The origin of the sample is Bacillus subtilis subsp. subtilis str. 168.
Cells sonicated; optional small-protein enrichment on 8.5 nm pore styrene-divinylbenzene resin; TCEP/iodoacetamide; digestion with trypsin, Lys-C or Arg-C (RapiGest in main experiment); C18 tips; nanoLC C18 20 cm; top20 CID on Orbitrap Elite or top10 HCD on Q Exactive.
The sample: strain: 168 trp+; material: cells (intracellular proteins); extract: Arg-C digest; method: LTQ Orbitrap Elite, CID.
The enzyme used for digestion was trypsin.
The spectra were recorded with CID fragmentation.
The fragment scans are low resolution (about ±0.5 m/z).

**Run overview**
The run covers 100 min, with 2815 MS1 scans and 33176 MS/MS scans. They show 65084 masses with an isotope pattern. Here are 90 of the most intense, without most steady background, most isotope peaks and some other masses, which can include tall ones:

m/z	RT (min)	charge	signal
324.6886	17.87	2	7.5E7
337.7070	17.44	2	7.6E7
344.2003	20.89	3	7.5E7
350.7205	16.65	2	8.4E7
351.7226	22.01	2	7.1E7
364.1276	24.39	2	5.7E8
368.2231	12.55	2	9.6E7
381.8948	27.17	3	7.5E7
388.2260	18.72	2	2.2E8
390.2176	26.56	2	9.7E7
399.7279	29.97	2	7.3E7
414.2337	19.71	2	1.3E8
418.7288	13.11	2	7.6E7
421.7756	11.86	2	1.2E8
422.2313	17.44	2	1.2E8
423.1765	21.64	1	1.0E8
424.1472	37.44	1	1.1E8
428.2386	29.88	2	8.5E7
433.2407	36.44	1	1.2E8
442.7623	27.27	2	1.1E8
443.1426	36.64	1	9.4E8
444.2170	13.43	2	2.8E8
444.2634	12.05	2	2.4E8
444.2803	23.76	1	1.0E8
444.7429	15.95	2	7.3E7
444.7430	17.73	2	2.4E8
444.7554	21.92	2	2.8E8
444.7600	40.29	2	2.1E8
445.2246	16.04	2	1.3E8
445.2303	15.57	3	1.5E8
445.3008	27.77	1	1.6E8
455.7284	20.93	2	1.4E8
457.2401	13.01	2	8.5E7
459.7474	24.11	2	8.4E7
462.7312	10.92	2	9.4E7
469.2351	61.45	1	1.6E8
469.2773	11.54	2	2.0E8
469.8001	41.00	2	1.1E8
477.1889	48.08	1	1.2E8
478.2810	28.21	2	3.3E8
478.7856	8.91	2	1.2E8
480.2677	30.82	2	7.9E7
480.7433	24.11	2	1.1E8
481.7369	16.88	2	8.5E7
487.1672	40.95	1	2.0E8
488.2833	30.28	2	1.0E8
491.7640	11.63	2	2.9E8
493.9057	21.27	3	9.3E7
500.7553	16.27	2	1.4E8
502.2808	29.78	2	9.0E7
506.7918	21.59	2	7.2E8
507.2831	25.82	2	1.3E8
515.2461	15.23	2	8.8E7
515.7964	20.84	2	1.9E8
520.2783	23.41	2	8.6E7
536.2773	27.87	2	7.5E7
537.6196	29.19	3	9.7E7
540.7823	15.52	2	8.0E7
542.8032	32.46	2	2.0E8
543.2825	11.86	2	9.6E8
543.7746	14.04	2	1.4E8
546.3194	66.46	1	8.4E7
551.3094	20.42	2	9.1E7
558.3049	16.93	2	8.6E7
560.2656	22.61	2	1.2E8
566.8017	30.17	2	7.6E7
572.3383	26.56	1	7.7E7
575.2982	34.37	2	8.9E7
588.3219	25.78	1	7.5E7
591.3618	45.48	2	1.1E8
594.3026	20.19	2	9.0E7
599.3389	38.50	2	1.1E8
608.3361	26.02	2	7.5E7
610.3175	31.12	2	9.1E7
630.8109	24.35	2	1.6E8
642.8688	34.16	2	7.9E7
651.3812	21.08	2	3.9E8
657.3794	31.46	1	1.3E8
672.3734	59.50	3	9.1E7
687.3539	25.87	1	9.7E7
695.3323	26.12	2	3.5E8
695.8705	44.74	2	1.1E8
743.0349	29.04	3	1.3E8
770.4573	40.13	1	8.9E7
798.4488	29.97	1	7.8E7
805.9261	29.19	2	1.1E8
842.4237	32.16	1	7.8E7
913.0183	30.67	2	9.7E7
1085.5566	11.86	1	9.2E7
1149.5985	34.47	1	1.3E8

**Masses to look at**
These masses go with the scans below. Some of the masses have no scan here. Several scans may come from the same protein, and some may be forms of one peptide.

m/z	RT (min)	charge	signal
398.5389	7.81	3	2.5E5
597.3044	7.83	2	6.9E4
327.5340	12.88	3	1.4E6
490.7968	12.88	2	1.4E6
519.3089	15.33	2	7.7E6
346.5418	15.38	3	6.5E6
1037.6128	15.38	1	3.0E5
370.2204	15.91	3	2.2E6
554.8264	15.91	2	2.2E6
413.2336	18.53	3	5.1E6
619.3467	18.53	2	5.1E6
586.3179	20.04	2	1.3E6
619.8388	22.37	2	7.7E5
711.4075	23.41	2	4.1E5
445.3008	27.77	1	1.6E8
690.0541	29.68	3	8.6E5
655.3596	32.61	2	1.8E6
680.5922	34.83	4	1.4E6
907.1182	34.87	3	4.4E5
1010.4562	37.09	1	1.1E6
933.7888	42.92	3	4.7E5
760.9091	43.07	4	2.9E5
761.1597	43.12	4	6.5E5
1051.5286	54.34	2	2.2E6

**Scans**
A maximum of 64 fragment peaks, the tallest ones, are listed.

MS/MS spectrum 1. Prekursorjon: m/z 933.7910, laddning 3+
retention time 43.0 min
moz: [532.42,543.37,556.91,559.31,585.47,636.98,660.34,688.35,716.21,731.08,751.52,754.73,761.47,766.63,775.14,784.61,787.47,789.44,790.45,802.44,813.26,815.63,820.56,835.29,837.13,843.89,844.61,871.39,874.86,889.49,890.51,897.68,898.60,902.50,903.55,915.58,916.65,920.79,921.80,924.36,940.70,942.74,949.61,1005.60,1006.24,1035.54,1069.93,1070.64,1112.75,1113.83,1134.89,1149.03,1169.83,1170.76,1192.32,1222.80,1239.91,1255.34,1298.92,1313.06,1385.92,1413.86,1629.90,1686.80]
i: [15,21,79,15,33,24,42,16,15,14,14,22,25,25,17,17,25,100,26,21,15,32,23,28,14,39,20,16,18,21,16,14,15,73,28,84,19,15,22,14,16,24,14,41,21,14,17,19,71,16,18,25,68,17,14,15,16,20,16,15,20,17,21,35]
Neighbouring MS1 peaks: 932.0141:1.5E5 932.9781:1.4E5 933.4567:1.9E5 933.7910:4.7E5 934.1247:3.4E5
Top hit: LIGATSHYVTN(+0.98)DLDEGPIIEQDIER
Match probability: 75%
Lower-ranked matches: LIGATSHYVTNDLDEGPIIEQDIER isolated at M+1 15%
Peak annotations, assuming the first:
* 789.44 = y6+
* 556.91 = y9++
* 902.50 = y7+
* 1112.75 = y9+
* 1169.83 = y10+
* 660.34 = y5+
* 585.47 = y10++
* 903.55 = y7+ M+1
* 790.45 = y6+ M+1
* 942.74 = b9+
* 1006.24 = b19++
* 543.37 = b6+
* 844.61 = b16++
* 1070.64 = b20++
* 1134.89 = b21++
* 1413.86 = y12+
* 1170.76 = y10+ M+1
* 1113.83 = y9+ M+1
* 940.70 = b18-H2O++
* 1298.92 = y11+
* 1239.91 = b23-H2O++
* 532.42 = y4+
* 949.61 = b18++
* 1192.32 = b22++
* 751.52 = b14++

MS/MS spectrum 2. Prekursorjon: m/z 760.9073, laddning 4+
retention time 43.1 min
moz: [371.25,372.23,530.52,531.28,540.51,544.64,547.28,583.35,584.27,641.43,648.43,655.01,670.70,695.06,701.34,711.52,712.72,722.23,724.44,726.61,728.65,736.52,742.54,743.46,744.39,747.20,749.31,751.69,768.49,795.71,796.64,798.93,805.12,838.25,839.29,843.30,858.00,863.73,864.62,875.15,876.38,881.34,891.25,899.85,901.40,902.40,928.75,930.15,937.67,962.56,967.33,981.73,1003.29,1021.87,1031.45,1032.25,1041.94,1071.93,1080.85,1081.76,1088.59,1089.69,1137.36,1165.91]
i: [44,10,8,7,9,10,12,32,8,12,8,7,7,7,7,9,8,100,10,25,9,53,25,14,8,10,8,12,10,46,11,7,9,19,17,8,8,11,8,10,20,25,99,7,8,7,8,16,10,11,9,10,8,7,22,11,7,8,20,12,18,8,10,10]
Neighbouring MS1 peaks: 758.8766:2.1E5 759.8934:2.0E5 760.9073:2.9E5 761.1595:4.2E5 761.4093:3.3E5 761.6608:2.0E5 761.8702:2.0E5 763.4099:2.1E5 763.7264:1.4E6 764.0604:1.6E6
Top hit: VGPFEVESKLVEHPAIAEAGVIGKPDPVR
Match probability: 90%
Peak annotations:
* 891.25 = b26+++
* 795.71 = y16++
* 371.25 = y3+
* 583.35 = y5+
* 881.34 = y8+
* 726.61 = b13++
* 1031.45 = b20++
* 1080.85 = b21++
* 930.15 = y26+++
* 962.56 = y9-H2O+ or y27+++
* 1137.36 = b22++
* 372.23 = y3+ M+1
* 768.49 = y7+
* 1165.91 = b23++
* 747.20 = y15++
* 805.12 = y23+++
* 711.52 = y6+ or y14++
* 967.33 = b18++
* 928.75 = y18++
* 584.27 = y5+ M+1
* 858.00 = b16-H2O++
* 655.01 = y13++

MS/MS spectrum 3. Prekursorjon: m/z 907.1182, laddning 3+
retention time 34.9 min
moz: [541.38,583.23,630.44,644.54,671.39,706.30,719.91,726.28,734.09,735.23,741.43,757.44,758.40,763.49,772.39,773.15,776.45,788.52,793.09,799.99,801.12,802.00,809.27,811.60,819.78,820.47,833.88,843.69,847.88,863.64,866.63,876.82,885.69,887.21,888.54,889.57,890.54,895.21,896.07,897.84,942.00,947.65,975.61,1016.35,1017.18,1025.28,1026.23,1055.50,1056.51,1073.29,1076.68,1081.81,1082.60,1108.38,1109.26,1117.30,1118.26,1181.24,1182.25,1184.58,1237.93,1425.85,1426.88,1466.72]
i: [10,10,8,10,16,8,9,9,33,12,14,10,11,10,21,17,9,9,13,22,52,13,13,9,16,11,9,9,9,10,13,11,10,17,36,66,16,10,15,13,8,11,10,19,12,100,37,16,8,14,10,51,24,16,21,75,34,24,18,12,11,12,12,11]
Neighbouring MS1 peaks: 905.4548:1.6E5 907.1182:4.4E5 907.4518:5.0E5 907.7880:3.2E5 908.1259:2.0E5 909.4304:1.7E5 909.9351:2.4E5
Top hit: MNLKALPAIEGDHNLKNYEETYR
Match probability: 90%
Peak annotations:
* 1025.28 = y17++
* 1117.30 = y19++
* 1081.81 = y18++
* 734.09 = y11++
* 1181.24 = y20++
* 671.39 = b6+
* 1466.72 = y11+
* 1237.93 = y21++
* 863.64 = y22+++
* 1076.68 = b19++

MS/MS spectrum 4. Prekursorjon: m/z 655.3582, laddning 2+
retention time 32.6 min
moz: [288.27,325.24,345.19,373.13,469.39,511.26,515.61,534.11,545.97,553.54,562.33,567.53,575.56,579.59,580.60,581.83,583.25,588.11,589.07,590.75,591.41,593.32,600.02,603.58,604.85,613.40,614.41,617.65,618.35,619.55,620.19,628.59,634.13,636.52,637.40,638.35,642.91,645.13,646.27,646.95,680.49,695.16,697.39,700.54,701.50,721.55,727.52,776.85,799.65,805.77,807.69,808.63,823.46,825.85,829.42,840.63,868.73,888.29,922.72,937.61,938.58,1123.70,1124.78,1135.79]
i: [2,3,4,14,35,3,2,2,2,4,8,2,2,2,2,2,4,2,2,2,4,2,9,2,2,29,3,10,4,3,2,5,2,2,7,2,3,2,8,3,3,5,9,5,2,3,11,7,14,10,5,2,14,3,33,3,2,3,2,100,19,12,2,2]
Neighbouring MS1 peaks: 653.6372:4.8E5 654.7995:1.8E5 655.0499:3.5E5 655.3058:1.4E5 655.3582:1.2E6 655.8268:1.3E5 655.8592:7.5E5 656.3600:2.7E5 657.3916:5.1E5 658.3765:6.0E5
Top hit: SVGEPLNPEVIR
Match probability: 99%
Peak annotations:
* 937.61 = y8+
* 469.39 = y8++
* 613.40 = y5+
* 938.58 = y8+ M+1
* 373.13 = b4+
* 823.46 = y7-NH3+
* 1123.70 = y10+
* 727.52 = y6+
* 697.39 = b7+
* 646.27 = precursor-H2O++
* 583.25 = b6+
* 345.19 = a4+
* 840.63 = y7+
* 680.49 = b7-NH3+
* 614.41 = y5+ M+1
* 1135.79 = b11+
* 1124.78 = y10+ M+1
* 288.27 = y2+

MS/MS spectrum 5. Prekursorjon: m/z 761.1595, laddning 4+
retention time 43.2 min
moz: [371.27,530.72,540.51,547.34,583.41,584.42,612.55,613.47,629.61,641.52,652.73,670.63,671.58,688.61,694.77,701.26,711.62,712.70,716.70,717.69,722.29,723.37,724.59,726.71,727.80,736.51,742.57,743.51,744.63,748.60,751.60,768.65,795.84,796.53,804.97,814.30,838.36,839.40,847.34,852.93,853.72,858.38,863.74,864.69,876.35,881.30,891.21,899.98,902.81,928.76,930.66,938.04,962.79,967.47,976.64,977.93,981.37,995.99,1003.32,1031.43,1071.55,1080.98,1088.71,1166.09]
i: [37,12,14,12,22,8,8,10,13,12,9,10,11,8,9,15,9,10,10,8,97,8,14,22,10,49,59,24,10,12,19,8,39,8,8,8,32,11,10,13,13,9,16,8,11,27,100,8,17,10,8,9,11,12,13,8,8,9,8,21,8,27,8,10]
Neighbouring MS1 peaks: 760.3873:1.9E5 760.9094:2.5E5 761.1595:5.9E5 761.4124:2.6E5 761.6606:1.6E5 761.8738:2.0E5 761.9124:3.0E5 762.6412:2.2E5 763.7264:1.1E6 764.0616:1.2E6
Top hit: no reliable match

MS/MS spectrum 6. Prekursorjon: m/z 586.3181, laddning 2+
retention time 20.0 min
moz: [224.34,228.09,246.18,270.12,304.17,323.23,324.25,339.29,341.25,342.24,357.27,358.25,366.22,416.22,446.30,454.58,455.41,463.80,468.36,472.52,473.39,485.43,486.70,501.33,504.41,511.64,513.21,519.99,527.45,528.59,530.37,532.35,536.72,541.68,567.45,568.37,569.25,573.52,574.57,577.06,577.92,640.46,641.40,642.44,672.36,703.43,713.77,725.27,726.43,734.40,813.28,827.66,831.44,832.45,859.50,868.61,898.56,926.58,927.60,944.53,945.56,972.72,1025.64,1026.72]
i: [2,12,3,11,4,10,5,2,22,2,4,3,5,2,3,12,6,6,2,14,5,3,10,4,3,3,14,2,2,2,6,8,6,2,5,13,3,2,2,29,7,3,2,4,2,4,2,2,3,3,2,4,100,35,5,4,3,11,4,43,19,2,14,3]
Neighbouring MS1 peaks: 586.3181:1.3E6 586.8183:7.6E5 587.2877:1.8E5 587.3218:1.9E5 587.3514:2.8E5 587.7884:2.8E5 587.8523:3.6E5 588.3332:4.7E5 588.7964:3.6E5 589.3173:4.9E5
Top hit: VKLPSDVEER
Match probability: 99%
Peak annotations:
* 831.44 = y7+
* 944.53 = y8+
* 832.45 = y7+ M+1
* 341.25 = b3+
* 945.56 = y8+ M+1
* 228.09 = b2+
* 926.58 = y8-H2O+
* 323.23 = b3-H2O+
* 532.35 = y4+
* 927.60 = y8-H2O+ M+1
* 304.17 = y2+
* 868.61 = b8+
* 734.40 = y6+
* 640.46 = b6+

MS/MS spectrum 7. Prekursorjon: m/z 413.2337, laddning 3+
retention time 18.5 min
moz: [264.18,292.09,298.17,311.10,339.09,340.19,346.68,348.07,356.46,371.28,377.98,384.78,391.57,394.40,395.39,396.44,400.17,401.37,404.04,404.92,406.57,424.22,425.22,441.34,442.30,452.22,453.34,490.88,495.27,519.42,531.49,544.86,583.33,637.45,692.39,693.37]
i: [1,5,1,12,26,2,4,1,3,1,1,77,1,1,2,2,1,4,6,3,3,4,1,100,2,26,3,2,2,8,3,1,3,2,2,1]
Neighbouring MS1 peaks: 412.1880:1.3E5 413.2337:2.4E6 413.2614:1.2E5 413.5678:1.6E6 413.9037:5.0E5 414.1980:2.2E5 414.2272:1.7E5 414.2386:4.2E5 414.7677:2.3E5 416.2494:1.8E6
Top hit: EAGVIGKPDPVR
Match probability: 99%
Peak annotations:
* 441.34 = y8++
* 384.78 = y7++
* 452.22 = b5-H2O+
* 339.09 = b4-H2O+
* 519.42 = y10++
* 356.46 = y6++
* 583.33 = y5+
* 453.34 = b5-H2O+ M+1
* 490.88 = y9++
* 637.45 = b7-H2O+

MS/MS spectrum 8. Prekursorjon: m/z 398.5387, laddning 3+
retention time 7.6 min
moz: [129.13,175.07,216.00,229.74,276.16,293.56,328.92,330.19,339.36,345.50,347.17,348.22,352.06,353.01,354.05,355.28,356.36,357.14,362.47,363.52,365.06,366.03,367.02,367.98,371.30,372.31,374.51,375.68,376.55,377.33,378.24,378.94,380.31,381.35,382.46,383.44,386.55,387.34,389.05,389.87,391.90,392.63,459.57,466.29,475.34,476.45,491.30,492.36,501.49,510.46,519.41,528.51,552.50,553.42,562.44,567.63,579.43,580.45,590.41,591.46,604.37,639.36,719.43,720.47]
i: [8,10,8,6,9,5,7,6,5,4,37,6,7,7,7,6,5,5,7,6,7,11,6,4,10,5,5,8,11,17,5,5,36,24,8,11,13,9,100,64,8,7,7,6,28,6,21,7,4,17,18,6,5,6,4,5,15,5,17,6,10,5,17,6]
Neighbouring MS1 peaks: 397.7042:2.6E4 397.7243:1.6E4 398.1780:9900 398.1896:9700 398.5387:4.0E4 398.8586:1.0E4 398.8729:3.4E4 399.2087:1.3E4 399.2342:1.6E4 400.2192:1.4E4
Top hit: RYGNVEKGDR
Match probability: 95%
Peak annotations:
* 347.17 = y3+
* 475.34 = y4+
* 491.30 = b4+
* 519.41 = y9++
* 590.41 = b5+
* 377.33 = b3+
* 510.46 = b9++ or y9-H2O++
* 719.43 = b6+
* 175.07 = y1+
* 604.37 = y5+
* 129.13 = a1+
* 492.36 = b4+ M+1
* 720.47 = b6+ M+1
* 330.19 = y3-NH3+
* 476.45 = y4+ M+1
* 591.46 = b5+ M+1
* 378.24 = b3+ M+1

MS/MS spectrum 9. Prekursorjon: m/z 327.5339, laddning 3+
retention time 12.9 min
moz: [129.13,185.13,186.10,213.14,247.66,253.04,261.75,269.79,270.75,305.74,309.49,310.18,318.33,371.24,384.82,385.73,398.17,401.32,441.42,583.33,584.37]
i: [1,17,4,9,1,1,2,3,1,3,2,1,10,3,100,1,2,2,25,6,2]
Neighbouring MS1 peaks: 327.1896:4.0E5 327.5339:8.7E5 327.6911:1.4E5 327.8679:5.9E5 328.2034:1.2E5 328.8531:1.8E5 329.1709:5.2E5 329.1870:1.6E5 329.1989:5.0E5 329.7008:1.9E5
Compared with scan 7, this peptide measures about 257.10 Da lighter. Shared peaks include scan 7's y5+, y7++ and y8++.
Top hit: VIGKPDPVR
Match probability: 99%
Peak annotations:
* 384.82 = y7++
* 441.42 = y8++
* 185.13 = a2+
* 213.14 = b2+
* 583.33 = y5+
* 371.24 = y3+
* 305.74 = b6++
* 584.37 = y5+ M+1

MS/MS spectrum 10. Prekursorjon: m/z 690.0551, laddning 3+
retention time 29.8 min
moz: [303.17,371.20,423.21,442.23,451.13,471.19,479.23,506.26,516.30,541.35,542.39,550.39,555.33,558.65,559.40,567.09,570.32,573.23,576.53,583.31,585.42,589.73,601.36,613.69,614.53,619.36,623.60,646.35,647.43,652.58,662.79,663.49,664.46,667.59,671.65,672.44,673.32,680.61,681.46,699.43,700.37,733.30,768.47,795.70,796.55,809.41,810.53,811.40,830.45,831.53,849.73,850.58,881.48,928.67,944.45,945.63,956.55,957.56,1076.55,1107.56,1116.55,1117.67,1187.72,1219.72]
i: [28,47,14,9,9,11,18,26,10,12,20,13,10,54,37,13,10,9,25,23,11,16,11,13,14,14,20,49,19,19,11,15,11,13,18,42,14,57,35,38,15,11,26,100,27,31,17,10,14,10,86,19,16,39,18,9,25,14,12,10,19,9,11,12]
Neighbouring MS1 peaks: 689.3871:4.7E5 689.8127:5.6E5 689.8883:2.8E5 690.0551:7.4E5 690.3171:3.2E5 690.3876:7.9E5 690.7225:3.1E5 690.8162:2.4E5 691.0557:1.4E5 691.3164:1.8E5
Against scan 2, this peptide measures about 972.46 Da lighter. The peaks in common include scan 2's y3+, y5+, y7+, y8+, y16++ and y18++.
Top hit: LVEHPAIAEAGVIGKPDPVR
Match probability: 99%
Peak annotations:
* 795.70 = y16++
* 849.73 = b17++
* 371.20 = y3+
* 928.67 = y18++
* 768.47 = y7+
* 576.53 = b5+ or y17+++
* 583.31 = y5+
* 652.58 = y19+++
* 479.23 = b4+
* 881.48 = y8+
* 1187.72 = b12+
* 585.42 = b12-H2O++
* 516.30 = b10++

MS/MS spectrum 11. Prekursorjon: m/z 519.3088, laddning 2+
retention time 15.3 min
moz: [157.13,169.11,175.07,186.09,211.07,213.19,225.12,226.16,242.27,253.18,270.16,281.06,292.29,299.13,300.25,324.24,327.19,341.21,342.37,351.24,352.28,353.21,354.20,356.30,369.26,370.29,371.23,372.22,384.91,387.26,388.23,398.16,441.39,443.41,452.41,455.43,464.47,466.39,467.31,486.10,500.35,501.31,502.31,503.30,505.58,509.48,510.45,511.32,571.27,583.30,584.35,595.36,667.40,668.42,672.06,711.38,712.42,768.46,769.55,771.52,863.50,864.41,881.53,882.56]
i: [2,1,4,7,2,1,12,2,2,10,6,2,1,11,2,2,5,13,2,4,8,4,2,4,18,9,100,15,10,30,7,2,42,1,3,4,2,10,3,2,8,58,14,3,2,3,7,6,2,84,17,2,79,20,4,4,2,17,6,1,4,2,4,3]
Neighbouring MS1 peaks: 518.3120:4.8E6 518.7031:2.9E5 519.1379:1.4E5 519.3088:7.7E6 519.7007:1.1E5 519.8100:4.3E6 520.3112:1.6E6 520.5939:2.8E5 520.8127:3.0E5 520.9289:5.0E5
Against scan 9, this peptide measures about 57.02 Da heavier. The peaks in common include scan 9's y3+, y5+, y7++ and y8++. Moved by the same mass: scan 9's b2+ to 270.16 (b3+ here).
Top hit: GVIGKPDPVR
Match probability: 99%
Peak annotations:
* 371.23 = y3+
* 583.30 = y5+
* 667.40 = b7+
* 441.39 = y8++
* 668.42 = b7+ M+1
* 584.35 = y5+ M+1
* 768.46 = y7+
* 372.22 = y3+ M+1
* 299.13 = a4+
* 253.18 = b3-NH3+
* 384.91 = y7++
* 510.45 = precursor-H2O++
* 769.55 = y7+ M+1
* 270.16 = b3+
* 327.19 = b4+
* 881.53 = y8+
* 356.30 = y6++
* 711.38 = y6+
* 455.43 = b5+
* 175.07 = y1+
* 486.10 = y4+
* 712.42 = y6+ M+1

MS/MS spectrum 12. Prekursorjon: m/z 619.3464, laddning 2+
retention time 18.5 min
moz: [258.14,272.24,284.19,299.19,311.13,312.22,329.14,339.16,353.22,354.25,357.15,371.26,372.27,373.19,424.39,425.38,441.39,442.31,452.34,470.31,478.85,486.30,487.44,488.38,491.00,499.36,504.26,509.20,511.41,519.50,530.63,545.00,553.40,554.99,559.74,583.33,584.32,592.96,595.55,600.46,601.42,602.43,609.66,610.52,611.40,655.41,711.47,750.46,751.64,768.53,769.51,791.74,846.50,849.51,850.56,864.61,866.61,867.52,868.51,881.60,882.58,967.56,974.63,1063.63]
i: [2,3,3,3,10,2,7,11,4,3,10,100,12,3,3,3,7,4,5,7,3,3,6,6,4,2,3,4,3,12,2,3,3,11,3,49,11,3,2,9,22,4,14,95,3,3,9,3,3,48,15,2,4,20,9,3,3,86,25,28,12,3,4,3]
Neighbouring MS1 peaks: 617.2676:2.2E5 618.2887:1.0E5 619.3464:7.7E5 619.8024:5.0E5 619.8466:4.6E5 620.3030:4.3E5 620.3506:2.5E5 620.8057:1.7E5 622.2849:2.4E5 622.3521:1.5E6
The same neutral mass as scan 7, at another charge and at about the same time. Recurring here: scan 7's y5+, y8++ and y10++.
Top hit: EAGVIGKPDPVR
Match probability: 99%
Peak annotations:
* 371.26 = y3+
* 610.52 = precursor-H2O++
* 867.52 = b9+
* 583.33 = y5+
* 768.53 = y7+
* 881.60 = y8+
* 868.51 = b9+ M+1
* 849.51 = b9-H2O+
* 769.51 = y7+ M+1
* 882.58 = y8+ M+1
* 519.50 = y10++
* 372.27 = y3+ M+1
* 554.99 = y11++
* 584.32 = y5+ M+1
* 339.16 = b4-H2O+
* 357.15 = b4+
* 711.47 = y6+
* 850.56 = b9-H2O+ M+1
* 470.31 = b5+
* 441.39 = y8++
* 329.14 = a4+
* 452.34 = b5-H2O+
* 353.22 = y3-H2O+
* 655.41 = b7+
* 864.61 = y8-NH3+
* 1063.63 = b11+
* 750.46 = y7-H2O+
* 486.30 = y4+
* 499.36 = a6+
* 258.14 = b3+

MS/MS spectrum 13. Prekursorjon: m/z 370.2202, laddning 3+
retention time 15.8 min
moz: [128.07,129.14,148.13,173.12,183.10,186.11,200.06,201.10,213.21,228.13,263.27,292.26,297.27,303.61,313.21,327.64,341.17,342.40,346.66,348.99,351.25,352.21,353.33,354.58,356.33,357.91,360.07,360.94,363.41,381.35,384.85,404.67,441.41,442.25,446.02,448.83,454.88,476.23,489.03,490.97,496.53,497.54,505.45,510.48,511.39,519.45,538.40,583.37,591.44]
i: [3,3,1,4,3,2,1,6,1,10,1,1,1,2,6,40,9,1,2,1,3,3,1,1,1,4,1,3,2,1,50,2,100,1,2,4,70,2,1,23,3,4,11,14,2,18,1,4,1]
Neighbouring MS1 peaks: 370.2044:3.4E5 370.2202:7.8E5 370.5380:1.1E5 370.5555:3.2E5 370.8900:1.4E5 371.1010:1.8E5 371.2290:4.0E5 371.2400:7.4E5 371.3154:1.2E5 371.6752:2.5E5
Compared with scan 11, this peptide measures about 71.04 Da heavier. The peaks in common include that scan's y5+, y7++ and y8++. Moved by the same mass: scan 11's b3+ to 341.17 (b4+ here).
Top hit: AGVIGKPDPVR
Match probability: 99%
Peak annotations:
* 441.41 = y8++
* 384.85 = y7++
* 327.64 = y9+++
* 490.97 = y9++
* 519.45 = y10++
* 510.48 = y10-H2O++
* 228.13 = b3+
* 341.17 = b4+
* 313.21 = a4+
* 583.37 = y5+

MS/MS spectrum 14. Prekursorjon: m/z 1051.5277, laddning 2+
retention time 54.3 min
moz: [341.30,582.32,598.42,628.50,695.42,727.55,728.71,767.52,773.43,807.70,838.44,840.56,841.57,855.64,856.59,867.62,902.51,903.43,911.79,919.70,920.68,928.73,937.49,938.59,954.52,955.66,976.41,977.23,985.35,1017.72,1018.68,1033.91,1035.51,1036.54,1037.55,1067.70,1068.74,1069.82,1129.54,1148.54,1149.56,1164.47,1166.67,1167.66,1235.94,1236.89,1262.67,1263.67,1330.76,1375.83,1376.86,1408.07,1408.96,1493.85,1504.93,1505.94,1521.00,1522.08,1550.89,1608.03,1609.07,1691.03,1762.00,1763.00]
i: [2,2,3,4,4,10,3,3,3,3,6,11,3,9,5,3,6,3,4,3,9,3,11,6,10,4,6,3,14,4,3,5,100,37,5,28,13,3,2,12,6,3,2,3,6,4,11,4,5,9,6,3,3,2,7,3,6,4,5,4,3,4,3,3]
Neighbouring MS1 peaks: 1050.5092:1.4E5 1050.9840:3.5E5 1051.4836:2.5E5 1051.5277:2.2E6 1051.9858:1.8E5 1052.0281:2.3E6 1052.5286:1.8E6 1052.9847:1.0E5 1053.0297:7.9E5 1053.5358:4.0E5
Top hit: VLKAWELNLPAGDLSTMED
Match probability: 99%
Peak annotations:
* 1035.51 = y10+
* 1036.54 = y10+ M+1
* 1067.70 = b9+
* 985.35 = b18++
* 1068.74 = b9+ M+1
* 1148.54 = y11+
* 937.49 = b8-NH3+
* 840.56 = b7+
* 1262.67 = y12+
* 727.55 = b6+
* 954.52 = b8+
* 920.68 = b17++ or y9-H2O+
* 1375.83 = y13+
* 1504.93 = y14+
* 1376.86 = y13+ M+1
* 1235.94 = b11+
* 1521.00 = b14+
* 1149.56 = y11+ M+1
* 1522.08 = b14+ M+1
* 955.66 = b8+ M+1
* 1608.03 = b15+
* 1263.67 = y12+ M+1
* 1236.89 = b11+ M+1
* 695.42 = y6+
* 841.57 = b7+ M+1
* 728.71 = b6+ M+1
* 598.42 = b5+
* 1762.00 = y16+
* 1408.07 = b13+
* 1763.00 = y16+ M+1
* 1609.07 = b15+ M+1
* 1505.94 = y14+ M+1
* 1408.96 = b13+ M+1
* 867.62 = y8+
* 341.30 = b3+
* 582.32 = y5+

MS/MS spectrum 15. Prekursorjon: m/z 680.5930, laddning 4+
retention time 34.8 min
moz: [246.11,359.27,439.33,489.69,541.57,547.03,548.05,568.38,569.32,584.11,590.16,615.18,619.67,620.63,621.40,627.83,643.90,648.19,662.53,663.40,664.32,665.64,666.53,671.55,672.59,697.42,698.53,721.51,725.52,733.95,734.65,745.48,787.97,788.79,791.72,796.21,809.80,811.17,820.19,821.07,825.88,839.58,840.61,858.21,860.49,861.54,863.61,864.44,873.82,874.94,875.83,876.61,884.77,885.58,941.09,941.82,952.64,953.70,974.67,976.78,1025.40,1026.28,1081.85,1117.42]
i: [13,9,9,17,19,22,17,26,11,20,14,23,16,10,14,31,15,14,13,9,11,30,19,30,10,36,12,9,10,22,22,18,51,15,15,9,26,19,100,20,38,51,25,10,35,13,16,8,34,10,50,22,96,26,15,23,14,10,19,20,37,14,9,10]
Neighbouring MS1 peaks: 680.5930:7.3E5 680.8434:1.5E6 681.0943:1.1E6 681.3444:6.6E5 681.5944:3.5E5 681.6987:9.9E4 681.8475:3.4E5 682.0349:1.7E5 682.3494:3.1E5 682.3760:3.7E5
Same neutral mass as scan 3, at another charge and at about the same time. Shared peaks include scan 3's b6+, y11++, y17++, y18++ and y19++.
Top hit: MNLKALPAIEGDHNLKNYEETYR
Match probability: 99%
Peak annotations:
* 820.19 = y13++
* 884.77 = y14++
* 839.58 = b8+
* 787.97 = y20+++
* 825.88 = y21+++
* 1025.40 = y17++
* 697.42 = y5+
* 860.49 = y6+
* 873.82 = b16++
* 627.83 = b12++ or y15+++
* 671.55 = b6+
* 665.64 = y10++
* 809.80 = b15++
* 568.38 = y4+
* 840.61 = b8+ M+1
* 733.95 = y11++
* 976.78 = y16++
* 541.57 = b10++
* 941.09 = y15++
* 791.72 = y12++
* 952.64 = b9+
* 861.54 = y6+ M+1
* 246.11 = b2+
* 698.53 = y5+ M+1
* 569.32 = y4+ M+1
* 953.70 = b9+ M+1
* 672.59 = b6+ M+1
* 1117.42 = y19++
* 359.27 = b3+
* 1081.85 = y18++
* 439.33 = y3+

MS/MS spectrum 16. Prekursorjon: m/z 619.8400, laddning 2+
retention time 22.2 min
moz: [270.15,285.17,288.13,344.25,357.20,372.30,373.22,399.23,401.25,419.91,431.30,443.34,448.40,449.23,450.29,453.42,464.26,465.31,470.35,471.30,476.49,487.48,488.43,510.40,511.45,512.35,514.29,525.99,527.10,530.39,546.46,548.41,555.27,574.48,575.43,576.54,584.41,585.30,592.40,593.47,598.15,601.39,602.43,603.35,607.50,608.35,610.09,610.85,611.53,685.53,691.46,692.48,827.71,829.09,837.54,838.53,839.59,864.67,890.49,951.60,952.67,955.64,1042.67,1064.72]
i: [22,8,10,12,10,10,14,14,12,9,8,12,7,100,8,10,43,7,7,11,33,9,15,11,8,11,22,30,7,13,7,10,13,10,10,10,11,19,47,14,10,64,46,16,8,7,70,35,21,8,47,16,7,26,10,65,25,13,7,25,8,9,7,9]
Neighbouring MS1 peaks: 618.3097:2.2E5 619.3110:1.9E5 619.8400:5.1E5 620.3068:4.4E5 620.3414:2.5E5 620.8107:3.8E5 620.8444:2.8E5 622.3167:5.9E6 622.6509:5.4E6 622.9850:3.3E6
Top hit: STVLFVKSSDR
Match probability: 99%
Peak annotations:
* 838.53 = y7+
* 691.46 = y6+
* 592.40 = y5+
* 464.26 = y4+
* 476.49 = y8++
* 525.99 = y9++
* 951.60 = y8+
* 839.59 = y7+ M+1
* 270.15 = b3-H2O+
* 692.48 = y6+ M+1
* 593.47 = y5+ M+1
* 530.39 = b5-H2O+
* 401.25 = b4+
* 548.41 = b5+
* 1064.72 = b10+
* 419.91 = y7++
* 952.67 = y8+ M+1
* 465.31 = y4+ M+1

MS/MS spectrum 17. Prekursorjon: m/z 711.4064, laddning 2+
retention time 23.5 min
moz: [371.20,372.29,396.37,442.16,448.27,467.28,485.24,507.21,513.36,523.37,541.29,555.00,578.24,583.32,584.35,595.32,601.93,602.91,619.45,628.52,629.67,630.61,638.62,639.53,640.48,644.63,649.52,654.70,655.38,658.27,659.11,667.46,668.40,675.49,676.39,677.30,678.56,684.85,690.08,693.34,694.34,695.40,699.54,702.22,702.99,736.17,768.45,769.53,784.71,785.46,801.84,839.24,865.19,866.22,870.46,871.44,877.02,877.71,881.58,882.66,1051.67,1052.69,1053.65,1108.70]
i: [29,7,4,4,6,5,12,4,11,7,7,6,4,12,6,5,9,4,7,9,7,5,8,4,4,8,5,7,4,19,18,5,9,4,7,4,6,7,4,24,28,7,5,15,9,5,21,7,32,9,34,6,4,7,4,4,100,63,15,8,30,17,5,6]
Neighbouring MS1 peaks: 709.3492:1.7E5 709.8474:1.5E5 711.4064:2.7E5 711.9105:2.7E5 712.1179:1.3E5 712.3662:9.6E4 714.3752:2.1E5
Compared with scan 12, the neutral mass is about 184.12 Da heavier. Recurring here: that scan's y3+, y5+, y7+ and y8+. Shifted by that mass: scan 12's b3+ to 442.16 (b5+ here), b4+ to 541.29 (b6+ here), b9+ to 1051.67 (b11+ here).
Top hit: IAEAGVIGKPDPVR
Match probability: 99%
Peak annotations:
* 1051.67 = b11+
* 371.20 = y3+
* 694.34 = y6-NH3+ or b8-NH3+
* 693.34 = b8-H2O+ or y6-H2O+
* 768.45 = y7+
* 1052.69 = b11+ M+1
* 702.22 = precursor-H2O++
* 881.58 = y8+
* 583.32 = y5+
* 513.36 = a6+
* 882.66 = y8+ M+1
* 372.29 = y3+ M+1
* 523.37 = b6-H2O+
* 541.29 = b6+
* 769.53 = y7+ M+1
* 1108.70 = y11+
* 584.35 = y5+ M+1
* 442.16 = b5+

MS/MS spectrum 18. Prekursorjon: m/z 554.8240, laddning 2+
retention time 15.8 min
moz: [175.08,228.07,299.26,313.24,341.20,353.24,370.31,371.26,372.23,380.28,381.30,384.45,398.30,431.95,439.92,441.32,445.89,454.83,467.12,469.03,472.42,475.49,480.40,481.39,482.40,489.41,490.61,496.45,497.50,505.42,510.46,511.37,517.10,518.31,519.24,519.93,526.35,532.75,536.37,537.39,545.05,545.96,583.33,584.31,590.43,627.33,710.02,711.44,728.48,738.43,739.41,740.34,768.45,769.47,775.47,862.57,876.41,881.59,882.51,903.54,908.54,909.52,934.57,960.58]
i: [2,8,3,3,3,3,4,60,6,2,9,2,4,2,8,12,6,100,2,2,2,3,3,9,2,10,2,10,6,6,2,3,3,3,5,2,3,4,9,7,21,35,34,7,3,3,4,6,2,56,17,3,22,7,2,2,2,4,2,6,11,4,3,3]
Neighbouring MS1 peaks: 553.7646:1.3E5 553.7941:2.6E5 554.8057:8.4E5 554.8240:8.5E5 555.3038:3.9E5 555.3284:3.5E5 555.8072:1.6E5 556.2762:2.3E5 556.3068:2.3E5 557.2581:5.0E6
The same neutral mass as scan 13, in a different charge state and at about the same time. Shared peaks include scan 13's b3+, b4+, y5+ and y8++.
Top hit: AGVIGKPDPVR
Match probability: 99%
Peak annotations:
* 371.26 = y3+
* 738.43 = b8+
* 545.96 = precursor-H2O++
* 583.33 = y5+
* 768.45 = y7+
* 739.41 = b8+ M+1
* 441.32 = y8++
* 228.07 = b3+
* 769.47 = y7+ M+1
* 584.31 = y5+ M+1
* 711.44 = y6+
* 372.23 = y3+ M+1
* 881.59 = y8+
* 398.30 = b5+
* 353.24 = y3-H2O+
* 341.20 = b4+
* 526.35 = b6+
* 313.24 = a4+
* 934.57 = b10+
* 882.51 = y8+ M+1
* 380.28 = b5-H2O+
* 175.08 = y1+

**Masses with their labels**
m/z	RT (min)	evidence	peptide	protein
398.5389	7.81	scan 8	RYGNVEKGDR	acsA
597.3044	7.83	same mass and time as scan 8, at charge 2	RYGNVEKGDR	acsA
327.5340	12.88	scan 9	VIGKPDPVR	acsA
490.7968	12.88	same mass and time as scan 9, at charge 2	VIGKPDPVR	acsA
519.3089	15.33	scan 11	GVIGKPDPVR	acsA
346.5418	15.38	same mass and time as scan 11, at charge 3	GVIGKPDPVR	acsA
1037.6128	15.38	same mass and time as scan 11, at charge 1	GVIGKPDPVR	acsA
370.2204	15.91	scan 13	AGVIGKPDPVR	acsA
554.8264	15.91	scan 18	AGVIGKPDPVR	acsA
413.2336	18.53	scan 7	EAGVIGKPDPVR	acsA
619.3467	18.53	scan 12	EAGVIGKPDPVR	acsA
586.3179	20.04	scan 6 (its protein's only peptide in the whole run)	VKLPSDVEER	upp (rests on one peptide)
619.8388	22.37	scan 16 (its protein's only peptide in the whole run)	STVLFVKSSDR	azoR1 (rests on one peptide)
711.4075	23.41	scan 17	IAEAGVIGKPDPVR	acsA
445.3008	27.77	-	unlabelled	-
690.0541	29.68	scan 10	LVEHPAIAEAGVIGKPDPVR	acsA
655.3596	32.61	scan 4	SVGEPLNPEVIR	acsA
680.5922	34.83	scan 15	MNLKALPAIEGDHNLKNYEETYR	acsA
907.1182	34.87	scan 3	MNLKALPAIEGDHNLKNYEETYR	acsA
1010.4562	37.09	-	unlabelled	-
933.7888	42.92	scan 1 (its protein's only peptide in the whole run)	LIGATSHYVTN(+0.98)DLDEGPIIEQDIER (uncertain)	purU (rests on one peptide)
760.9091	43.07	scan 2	VGPFEVESKLVEHPAIAEAGVIGKPDPVR	acsA
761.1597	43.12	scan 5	unlabelled	-
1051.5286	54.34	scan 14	VLKAWELNLPAGDLSTMED	acsA

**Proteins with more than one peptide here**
- Scans 2, 3, 4, 7, 8, 9, 10, 11, 12, 13, 14, 15, 17 and 18: 11 peptides of Acetyl-coenzyme A synthetase (acsA, P39062). These scans cover residues 1-23, 92-101, 331-342, 467-495 and 554-572 of its 572 residues.